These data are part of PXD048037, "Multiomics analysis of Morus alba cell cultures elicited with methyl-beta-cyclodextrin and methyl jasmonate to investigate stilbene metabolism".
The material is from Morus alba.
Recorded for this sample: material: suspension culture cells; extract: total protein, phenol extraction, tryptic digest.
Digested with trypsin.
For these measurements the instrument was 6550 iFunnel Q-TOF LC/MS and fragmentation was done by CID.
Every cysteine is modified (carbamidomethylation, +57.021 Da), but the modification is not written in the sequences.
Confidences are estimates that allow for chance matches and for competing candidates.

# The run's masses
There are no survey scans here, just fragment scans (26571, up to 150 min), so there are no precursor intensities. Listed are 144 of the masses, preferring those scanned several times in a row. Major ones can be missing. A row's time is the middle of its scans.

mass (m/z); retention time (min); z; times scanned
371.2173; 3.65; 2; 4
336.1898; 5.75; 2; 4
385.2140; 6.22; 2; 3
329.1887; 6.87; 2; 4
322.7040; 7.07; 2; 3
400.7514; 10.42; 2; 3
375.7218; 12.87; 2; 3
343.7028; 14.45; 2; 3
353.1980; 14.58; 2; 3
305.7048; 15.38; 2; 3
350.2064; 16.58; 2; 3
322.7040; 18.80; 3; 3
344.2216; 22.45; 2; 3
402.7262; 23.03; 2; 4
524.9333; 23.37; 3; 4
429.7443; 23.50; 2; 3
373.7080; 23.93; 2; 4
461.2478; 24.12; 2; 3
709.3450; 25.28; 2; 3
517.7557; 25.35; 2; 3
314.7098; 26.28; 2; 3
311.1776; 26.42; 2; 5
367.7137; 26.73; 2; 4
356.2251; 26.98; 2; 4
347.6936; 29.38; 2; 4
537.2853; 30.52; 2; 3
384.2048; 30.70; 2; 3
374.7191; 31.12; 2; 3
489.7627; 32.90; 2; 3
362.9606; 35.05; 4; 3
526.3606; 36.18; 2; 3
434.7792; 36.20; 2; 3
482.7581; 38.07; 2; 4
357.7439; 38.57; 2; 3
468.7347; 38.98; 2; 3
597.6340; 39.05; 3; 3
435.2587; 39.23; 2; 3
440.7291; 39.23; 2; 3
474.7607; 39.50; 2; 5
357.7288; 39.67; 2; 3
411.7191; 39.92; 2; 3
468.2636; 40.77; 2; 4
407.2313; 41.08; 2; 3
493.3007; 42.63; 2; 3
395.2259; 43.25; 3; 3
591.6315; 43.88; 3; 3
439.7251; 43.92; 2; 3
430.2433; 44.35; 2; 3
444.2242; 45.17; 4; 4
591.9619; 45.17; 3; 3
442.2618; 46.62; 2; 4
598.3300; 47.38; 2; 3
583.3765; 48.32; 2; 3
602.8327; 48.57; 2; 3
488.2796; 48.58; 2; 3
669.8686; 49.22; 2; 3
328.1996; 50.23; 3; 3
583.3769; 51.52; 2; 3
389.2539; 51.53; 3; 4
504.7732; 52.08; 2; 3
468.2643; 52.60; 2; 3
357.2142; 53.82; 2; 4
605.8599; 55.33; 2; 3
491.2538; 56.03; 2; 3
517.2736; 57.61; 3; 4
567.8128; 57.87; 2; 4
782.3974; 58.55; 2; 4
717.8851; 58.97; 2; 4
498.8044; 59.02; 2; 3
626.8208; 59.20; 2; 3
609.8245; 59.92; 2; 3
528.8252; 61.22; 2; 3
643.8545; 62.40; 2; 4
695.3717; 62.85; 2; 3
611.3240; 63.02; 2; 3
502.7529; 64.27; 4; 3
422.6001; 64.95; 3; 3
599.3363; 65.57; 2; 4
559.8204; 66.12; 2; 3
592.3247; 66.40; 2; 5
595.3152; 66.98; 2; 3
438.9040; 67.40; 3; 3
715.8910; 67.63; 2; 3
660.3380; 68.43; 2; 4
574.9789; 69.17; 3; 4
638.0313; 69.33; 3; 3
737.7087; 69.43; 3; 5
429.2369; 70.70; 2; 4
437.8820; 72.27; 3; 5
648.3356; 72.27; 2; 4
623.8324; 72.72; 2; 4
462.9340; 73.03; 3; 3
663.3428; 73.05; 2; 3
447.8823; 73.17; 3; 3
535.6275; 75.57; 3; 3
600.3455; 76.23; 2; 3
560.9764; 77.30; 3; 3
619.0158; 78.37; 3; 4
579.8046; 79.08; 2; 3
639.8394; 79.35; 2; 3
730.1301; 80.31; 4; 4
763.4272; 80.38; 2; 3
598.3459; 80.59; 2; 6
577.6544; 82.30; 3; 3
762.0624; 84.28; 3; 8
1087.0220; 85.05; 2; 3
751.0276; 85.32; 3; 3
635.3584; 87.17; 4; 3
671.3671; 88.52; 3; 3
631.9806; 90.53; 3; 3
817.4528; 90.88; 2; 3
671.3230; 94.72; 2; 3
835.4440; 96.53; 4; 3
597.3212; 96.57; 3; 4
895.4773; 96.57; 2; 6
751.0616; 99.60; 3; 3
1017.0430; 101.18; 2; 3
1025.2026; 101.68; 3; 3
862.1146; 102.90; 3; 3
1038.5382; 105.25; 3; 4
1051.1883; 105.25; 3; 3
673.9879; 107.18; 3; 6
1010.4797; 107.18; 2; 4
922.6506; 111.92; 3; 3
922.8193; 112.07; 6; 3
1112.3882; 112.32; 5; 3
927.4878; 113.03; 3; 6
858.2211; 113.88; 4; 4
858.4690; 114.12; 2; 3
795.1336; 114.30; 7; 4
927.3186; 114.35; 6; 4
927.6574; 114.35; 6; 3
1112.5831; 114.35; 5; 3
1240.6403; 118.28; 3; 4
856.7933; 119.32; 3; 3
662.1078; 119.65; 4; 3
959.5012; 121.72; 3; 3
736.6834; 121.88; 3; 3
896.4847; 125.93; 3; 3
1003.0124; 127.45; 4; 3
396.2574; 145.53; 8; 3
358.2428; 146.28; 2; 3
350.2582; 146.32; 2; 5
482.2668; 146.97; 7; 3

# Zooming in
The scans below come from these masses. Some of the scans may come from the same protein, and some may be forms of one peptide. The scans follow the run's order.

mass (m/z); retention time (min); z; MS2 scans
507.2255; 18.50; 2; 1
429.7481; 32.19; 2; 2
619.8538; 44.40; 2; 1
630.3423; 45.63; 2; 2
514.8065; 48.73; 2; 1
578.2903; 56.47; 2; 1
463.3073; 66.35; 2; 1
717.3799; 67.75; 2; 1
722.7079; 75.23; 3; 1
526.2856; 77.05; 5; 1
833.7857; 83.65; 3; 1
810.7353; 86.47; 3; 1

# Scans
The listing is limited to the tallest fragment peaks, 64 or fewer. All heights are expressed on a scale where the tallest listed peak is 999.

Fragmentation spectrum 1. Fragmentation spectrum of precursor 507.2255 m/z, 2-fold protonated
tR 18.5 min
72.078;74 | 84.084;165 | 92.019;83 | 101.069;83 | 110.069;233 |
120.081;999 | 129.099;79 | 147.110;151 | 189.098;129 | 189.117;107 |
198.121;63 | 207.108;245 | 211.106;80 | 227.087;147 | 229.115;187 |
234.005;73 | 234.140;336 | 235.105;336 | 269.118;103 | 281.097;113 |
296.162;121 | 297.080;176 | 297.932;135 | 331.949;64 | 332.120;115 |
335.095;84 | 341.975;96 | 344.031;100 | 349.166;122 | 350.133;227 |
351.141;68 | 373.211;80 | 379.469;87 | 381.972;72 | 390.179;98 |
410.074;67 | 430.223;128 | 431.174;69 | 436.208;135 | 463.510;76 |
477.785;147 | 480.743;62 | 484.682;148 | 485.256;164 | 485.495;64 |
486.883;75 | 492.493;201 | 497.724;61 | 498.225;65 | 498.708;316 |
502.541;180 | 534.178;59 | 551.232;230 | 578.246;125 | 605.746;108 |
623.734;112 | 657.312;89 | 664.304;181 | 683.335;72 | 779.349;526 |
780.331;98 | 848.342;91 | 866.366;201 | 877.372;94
Marked peaks:
120.081,immonium F
147.110,y1
229.115,internal-DL
235.105,b2
332.120,b3-H2O
349.166,y3
350.133,b3
390.179,y7²⁺
431.174,internal-SDLD
436.208,y4
498.225,precursor-H2O²⁺
498.708,precursor-NH3²⁺
551.232,y5
578.246,b5
664.304,y6
779.349,y7
866.366,y8
Suggested sequence: FSDLDSDSK
Probability correct: 99%
Source protein: ER membrane protein complex subunit 10 (L484_005580, W9S3W5, Morus notabilis)

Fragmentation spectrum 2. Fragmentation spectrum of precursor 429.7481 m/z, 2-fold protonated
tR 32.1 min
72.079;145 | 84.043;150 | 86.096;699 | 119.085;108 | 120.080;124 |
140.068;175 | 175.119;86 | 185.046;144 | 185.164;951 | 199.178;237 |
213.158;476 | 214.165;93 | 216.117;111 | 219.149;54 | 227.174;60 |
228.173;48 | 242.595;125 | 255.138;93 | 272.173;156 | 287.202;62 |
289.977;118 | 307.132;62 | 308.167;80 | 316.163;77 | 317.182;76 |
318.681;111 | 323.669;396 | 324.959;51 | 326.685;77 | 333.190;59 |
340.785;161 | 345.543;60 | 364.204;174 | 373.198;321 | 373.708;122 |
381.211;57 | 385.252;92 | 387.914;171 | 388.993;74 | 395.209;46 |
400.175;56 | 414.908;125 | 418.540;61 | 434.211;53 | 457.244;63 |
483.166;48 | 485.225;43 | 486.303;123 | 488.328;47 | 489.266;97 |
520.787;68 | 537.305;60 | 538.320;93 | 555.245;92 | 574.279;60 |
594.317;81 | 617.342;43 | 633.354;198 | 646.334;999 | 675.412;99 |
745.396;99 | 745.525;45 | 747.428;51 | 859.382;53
Marked peaks:
72.079,immonium V
86.096,immonium L/I
175.119,y1
185.164,a2
213.158,b2
272.173,y2
323.669,y5²⁺
364.204,y6-H2O²⁺
373.198,b3
385.252,y3
486.303,y4
646.334,y5
745.396,y6
Suggested sequence: IVCTLPR
Probability correct: 99%
Source protein: fumarate hydratase (L484_007482, W9RTY2, Morus notabilis)

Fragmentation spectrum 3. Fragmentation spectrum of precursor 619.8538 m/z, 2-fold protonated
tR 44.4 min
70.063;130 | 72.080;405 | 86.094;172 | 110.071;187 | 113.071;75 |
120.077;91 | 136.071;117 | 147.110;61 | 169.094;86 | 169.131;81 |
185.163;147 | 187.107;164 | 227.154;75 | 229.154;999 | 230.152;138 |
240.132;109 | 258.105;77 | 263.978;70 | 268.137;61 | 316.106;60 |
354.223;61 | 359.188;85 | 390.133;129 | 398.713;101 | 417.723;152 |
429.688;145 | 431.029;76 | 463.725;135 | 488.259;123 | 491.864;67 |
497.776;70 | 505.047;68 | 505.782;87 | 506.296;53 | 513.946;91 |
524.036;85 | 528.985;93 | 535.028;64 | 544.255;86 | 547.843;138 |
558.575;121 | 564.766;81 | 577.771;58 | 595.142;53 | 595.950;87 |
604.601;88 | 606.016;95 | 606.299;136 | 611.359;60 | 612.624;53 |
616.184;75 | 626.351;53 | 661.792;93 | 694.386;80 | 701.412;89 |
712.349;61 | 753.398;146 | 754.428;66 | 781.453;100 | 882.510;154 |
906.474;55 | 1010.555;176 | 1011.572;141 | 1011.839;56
Marked peaks:
70.063,immonium P
72.080,immonium V
169.094,b2-H2O
187.107,b2
229.154,y2
230.152,a3
240.132,b3-H2O
359.188,internal-SAVT
398.713,b8-H2O²⁺
505.782,b10²⁺
781.453,y7
882.510,y8
1010.555,b10
Suggested sequence: VSAVTNNKPVPL
Probability correct: 45%
Lower-ranked matches: something else (prob. 55%)
Source protein: Arogenate dehydratase (L484_008978, W9R3D1, Morus notabilis), if the peptide is right

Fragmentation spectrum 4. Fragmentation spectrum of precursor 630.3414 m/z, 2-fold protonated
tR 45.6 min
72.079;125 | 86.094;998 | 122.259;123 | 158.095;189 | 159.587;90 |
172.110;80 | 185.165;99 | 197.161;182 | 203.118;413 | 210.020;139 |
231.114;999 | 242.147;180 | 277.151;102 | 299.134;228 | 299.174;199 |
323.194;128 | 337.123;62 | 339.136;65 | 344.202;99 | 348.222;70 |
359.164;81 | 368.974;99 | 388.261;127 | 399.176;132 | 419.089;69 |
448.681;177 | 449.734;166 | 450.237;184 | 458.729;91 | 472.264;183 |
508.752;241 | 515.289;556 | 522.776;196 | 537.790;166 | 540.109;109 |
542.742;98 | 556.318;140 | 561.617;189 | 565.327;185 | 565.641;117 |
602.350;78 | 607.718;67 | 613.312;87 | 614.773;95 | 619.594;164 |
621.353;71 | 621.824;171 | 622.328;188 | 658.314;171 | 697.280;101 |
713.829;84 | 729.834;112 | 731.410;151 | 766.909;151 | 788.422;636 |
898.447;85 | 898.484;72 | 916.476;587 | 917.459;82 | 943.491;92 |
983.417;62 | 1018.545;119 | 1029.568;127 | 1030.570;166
Marked peaks:
72.079,immonium V
86.094,immonium L/I
158.095,y1-NH3
203.118,a2
231.114,b2
242.147,internal-IQ
344.202,b3
449.734,y9-H2O²⁺
450.237,y9-NH3²⁺
472.264,b4
515.289,y10²⁺
556.318,y11-NH3²⁺
602.350,y6
621.824,precursor-NH3²⁺
622.328,precursor-NH3²⁺+i
658.314,b6
731.410,y7
788.422,y8
898.484,y9-H2O
916.476,y9
1029.568,y10
Suggested sequence: MVIQGESGAVIR
Probability correct: 55%
Lower-ranked matches: something else (prob. 45%)
Source protein: Profilin (L484_006986, W9SH04, Morus notabilis), if the peptide is right

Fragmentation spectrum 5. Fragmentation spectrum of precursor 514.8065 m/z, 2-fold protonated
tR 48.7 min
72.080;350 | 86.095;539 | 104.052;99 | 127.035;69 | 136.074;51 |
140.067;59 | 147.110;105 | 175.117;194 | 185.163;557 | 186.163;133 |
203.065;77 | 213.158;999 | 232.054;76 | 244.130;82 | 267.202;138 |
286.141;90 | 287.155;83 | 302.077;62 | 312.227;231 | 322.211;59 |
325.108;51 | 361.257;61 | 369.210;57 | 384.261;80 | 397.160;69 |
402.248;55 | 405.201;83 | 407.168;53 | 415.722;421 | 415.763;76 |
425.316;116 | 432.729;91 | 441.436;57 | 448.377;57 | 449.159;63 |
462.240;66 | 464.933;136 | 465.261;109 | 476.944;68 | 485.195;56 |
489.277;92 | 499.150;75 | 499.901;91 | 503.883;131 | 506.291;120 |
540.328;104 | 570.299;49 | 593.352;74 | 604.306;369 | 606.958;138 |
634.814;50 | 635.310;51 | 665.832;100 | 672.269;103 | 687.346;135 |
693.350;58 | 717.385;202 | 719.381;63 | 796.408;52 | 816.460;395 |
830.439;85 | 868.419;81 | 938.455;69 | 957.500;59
Marked peaks:
72.080,immonium V
86.095,immonium L/I
175.117,y1
185.163,a2
203.065,internal-DS
213.158,b2
312.227,b3
402.248,y3
425.316,b4
489.277,y4
506.291,precursor-NH3²⁺
604.306,y5
717.385,y6
816.460,y7
Suggested sequence: VLVLDSVQR
Probability correct: 99%
Source protein: Proteasome assembly chaperone 1 (L484_026535, W9RAT3, Morus notabilis)

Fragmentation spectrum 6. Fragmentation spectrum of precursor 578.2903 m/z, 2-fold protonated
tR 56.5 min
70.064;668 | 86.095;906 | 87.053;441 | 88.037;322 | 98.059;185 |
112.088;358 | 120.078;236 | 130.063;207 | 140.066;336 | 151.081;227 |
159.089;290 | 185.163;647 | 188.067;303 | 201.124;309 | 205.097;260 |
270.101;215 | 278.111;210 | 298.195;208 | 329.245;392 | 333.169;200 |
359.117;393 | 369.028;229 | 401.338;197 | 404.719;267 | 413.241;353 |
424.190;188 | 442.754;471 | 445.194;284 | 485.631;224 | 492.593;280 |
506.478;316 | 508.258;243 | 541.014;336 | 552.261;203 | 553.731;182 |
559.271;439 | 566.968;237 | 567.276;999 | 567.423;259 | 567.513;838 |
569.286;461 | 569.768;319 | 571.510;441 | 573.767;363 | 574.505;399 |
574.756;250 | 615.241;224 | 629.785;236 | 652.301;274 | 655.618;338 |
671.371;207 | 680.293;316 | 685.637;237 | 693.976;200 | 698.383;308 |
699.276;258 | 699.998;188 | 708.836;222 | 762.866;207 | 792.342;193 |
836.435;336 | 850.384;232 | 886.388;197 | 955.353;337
Marked peaks:
86.095,immonium L/I
120.078,immonium F
359.117,b3
569.286,precursor-H2O²⁺
569.768,precursor-NH3²⁺
698.383,y6
Suggested sequence: DENVLFAGYK
Probability correct: 60%
Lower-ranked matches: something else (prob. 40%)
Source protein: DNA-directed RNA polymerase RBP11-like dimerisation domain-containing protein (L484_004214, W9RE93, Morus notabilis), if the peptide is right

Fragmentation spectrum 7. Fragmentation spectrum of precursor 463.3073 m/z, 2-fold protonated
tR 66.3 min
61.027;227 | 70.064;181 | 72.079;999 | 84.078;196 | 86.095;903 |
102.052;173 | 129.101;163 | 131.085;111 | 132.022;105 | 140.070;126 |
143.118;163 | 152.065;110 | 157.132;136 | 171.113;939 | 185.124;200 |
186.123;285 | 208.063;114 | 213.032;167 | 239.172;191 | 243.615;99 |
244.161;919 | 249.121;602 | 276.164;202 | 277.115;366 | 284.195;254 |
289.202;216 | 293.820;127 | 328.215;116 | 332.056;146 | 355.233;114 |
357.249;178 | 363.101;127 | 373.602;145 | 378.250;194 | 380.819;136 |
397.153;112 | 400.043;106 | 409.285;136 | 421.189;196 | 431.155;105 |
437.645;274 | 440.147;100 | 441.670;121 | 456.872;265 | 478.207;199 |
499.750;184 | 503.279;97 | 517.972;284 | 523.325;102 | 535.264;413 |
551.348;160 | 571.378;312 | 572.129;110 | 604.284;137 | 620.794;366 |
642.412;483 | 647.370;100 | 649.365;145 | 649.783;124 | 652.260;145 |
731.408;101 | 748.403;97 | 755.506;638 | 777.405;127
Marked peaks:
70.064,immonium P
72.079,immonium V
86.095,immonium L/I
129.101,y1-H2O
143.118,a2
171.113,b2
244.161,y2
284.195,b3
355.233,b4
357.249,y3
378.250,y7²⁺
551.348,b6-H2O
571.378,y5
642.412,y6
755.506,y7
Suggested sequence: VAIAITIPK
Probability correct: 98%
Source protein: Bifunctional inhibitor/plant lipid transfer protein/seed storage helical domain-containing protein (L484_019263, W9RRG5, Morus notabilis)

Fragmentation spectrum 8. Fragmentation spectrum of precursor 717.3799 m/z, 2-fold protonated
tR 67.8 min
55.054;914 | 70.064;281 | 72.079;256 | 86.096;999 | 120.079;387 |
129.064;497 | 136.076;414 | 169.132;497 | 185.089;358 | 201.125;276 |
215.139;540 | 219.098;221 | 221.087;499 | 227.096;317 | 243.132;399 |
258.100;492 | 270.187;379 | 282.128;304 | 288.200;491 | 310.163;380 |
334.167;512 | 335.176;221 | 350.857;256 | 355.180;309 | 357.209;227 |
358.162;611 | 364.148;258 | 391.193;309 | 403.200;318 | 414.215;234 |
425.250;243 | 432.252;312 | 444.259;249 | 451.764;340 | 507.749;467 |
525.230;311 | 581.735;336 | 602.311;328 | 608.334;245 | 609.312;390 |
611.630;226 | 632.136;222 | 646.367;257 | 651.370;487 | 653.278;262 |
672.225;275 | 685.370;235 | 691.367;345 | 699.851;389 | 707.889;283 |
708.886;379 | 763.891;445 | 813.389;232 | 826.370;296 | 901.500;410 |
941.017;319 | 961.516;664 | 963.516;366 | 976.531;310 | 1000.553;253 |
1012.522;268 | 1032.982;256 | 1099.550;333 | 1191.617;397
Marked peaks:
86.096,immonium L/I
215.139,a2
243.132,b2
288.200,y2
358.162,b3
646.367,y5
1191.617,y10
Suggested sequence: LEDLDTTNMILR
Probability correct: 85%
Lower-ranked matches: something else (prob. 15%)
Source protein: ATP-dependent Clp protease proteolytic subunit (L484_024001, W9R0I5, Morus notabilis)

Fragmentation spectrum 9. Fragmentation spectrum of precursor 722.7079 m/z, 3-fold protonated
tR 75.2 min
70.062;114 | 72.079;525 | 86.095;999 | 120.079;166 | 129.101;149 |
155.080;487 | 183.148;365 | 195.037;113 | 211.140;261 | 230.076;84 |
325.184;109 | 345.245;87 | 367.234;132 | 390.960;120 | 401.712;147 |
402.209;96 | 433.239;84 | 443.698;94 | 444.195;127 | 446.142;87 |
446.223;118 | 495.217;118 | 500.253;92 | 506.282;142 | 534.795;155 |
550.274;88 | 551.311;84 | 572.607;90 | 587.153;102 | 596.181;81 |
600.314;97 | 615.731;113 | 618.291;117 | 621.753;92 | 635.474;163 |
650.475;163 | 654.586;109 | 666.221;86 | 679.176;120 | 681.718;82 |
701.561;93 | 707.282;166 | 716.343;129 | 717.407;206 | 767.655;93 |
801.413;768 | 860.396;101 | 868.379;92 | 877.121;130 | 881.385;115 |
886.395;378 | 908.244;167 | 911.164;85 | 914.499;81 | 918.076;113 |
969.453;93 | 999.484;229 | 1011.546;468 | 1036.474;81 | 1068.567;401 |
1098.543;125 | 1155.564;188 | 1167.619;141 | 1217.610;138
Marked peaks:
70.062,immonium P
72.079,immonium V
86.095,immonium L/I
129.101,y1-H2O
155.080,internal-GP
230.076,internal-ND
325.184,internal-PIN
367.234,internal-IVGP
443.698,b7²⁺
495.217,b4
506.282,y10²⁺
534.795,y11²⁺
801.413,y8
868.379,b7-H2O
886.395,b7
914.499,y9
999.484,b8
1011.546,y10
1068.567,y11
1098.543,b9
1155.564,b10
1167.619,y12
Suggested sequence: EHVEVEYIVGPIPINDGTGK
Probability correct: 90%
Source protein: Lysosomal alpha-mannosidase (L484_008686, W9R0K3, Morus notabilis)

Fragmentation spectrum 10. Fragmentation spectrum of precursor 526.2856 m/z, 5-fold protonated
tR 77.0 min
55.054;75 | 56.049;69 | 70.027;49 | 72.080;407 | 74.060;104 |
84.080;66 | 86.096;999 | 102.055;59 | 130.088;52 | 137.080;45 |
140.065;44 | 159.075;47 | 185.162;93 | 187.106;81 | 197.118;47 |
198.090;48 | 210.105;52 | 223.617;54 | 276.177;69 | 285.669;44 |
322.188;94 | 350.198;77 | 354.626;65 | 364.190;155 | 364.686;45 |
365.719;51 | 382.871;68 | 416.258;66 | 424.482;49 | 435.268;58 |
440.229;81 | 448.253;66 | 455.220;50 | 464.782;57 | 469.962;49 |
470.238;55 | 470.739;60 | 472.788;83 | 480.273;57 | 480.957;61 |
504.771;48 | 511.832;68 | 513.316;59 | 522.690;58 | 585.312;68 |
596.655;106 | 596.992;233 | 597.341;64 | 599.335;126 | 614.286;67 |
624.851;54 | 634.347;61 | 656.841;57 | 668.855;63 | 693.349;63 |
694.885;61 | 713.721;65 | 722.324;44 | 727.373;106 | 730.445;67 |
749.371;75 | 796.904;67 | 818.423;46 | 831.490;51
Marked peaks:
72.080,immonium V
74.060,y1²⁺
84.080,immonium K-NH3
86.096,immonium L/I
102.055,immonium E
130.088,y1-NH3
187.106,internal-SV
322.188,b3
364.190,b6²⁺
365.719,y6²⁺
416.258,y7²⁺
435.268,b4
440.229,b8-H2O²⁺
472.788,y8²⁺
504.771,b9-H2O²⁺
513.316,y9-H2O²⁺
522.690,precursor-H2O⁵⁺
596.655,y16³⁺
634.347,y17³⁺
727.373,b6
730.445,y6
749.371,b13²⁺
831.490,y7
Suggested sequence: LAHLYEIGEDKDLSVLTNVELKK
Probability correct: 90%
Source protein: Lysosomal alpha-mannosidase (L484_008686, W9R0K3, Morus notabilis)

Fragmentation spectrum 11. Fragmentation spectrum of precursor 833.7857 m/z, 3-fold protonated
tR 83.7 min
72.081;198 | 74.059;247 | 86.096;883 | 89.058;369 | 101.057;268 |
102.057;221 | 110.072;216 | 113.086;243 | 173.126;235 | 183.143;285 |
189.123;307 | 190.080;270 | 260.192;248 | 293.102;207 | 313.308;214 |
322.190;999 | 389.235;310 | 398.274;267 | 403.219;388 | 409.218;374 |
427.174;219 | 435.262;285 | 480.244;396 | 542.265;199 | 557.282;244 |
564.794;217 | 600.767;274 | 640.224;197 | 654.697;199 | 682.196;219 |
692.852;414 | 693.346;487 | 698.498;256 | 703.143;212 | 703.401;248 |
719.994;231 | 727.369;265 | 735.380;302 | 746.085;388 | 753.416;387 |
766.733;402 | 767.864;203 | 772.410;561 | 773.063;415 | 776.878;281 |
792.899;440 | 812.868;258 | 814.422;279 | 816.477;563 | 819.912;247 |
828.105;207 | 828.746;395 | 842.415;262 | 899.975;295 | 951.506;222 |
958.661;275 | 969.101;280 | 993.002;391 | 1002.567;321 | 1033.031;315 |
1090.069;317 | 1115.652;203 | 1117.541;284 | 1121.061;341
Relative to scan 10, this peptide measures about 128.06 Da lighter. Shared peaks include that scan's b3, b4, b6 and y1²⁺.
Marked peaks:
72.081,immonium V
74.059,y1²⁺
86.096,immonium L/I
110.072,immonium H
260.192,y2
322.190,b3
389.235,y3
435.262,b4
692.852,b12²⁺
703.401,y6
727.369,b6
792.899,b14²⁺
816.477,y7
828.105,precursor-NH3³⁺
842.415,b15²⁺
951.506,y17²⁺
1002.567,y9
1033.031,y18²⁺
1115.652,y10
Suggested sequence: LAHLYEIGEDKDLSVLTNVELK
Probability correct: 99%
Source protein: Lysosomal alpha-mannosidase (L484_008686, W9R0K3, Morus notabilis)

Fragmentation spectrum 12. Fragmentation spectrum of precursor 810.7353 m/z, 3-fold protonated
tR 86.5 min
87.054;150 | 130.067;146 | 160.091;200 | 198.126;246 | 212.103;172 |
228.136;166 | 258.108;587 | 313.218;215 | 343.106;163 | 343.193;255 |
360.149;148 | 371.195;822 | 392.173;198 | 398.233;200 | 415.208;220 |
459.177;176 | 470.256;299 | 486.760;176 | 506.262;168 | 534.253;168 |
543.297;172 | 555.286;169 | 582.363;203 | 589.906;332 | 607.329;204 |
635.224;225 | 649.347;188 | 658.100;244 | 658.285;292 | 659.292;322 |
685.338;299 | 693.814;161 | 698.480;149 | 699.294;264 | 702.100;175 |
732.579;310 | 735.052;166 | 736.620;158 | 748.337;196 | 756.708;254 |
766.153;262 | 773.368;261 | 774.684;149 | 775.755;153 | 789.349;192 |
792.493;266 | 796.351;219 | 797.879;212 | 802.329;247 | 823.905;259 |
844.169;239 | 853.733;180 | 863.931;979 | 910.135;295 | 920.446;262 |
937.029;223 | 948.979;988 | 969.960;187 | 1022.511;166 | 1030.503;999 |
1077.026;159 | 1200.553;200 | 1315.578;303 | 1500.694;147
Marked peaks:
87.054,immonium N
258.108,b3
371.195,b4
506.262,a5
534.253,b5
658.285,y12²⁺
693.814,y13²⁺
797.879,y15-H2O²⁺
863.931,y16²⁺
920.446,y17²⁺
948.979,y18²⁺
1030.503,y19²⁺
1200.553,y11
1315.578,y12
Suggested sequence: AADLYGLNILADGIHDDSSNVTR
Probability correct: 90%
Source protein: Arogenate dehydratase (L484_008978, W9R3D1, Morus notabilis)

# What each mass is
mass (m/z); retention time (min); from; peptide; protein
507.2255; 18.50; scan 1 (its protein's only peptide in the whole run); FSDLDSDSK; ER membrane protein complex subunit 10 (W9S3W5) (rests on one peptide)
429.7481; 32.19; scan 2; IVCTLPR; fumarate hydratase (W9RTY2)
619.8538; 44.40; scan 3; VSAVTNNKPVPL (only a guess); Arogenate dehydratase (W9R3D1), if the peptide is right
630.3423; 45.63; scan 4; MVIQGESGAVIR (uncertain); Profilin (W9SH04), if the peptide is right
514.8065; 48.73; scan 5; VLVLDSVQR; Proteasome assembly chaperone 1 (W9RAT3)
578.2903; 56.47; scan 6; DENVLFAGYK (uncertain); DNA-directed RNA polymerase RBP11-like dimerisation domain-containing protein (W9RE93), if the peptide is right
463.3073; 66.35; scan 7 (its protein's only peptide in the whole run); VAIAITIPK; Bifunctional inhibitor/plant lipid transfer protein/seed storage helical domain-containing protein (W9RRG5) (rests on one peptide)
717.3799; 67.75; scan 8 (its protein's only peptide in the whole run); LEDLDTTNMILR; ATP-dependent Clp protease proteolytic subunit (W9R0I5) (rests on one peptide)
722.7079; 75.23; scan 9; EHVEVEYIVGPIPINDGTGK; Lysosomal alpha-mannosidase (W9R0K3)
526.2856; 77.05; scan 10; LAHLYEIGEDKDLSVLTNVELKK; Lysosomal alpha-mannosidase (W9R0K3)
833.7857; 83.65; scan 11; LAHLYEIGEDKDLSVLTNVELK; Lysosomal alpha-mannosidase (W9R0K3)
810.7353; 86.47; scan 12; AADLYGLNILADGIHDDSSNVTR; Arogenate dehydratase (W9R3D1)

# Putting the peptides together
- Scans 9, 10 and 11: 3 peptides of Lysosomal alpha-mannosidase (L484_008686, W9R0K3, Morus notabilis). These scans cover residues 585-604 and 800-822 of its 901 residues.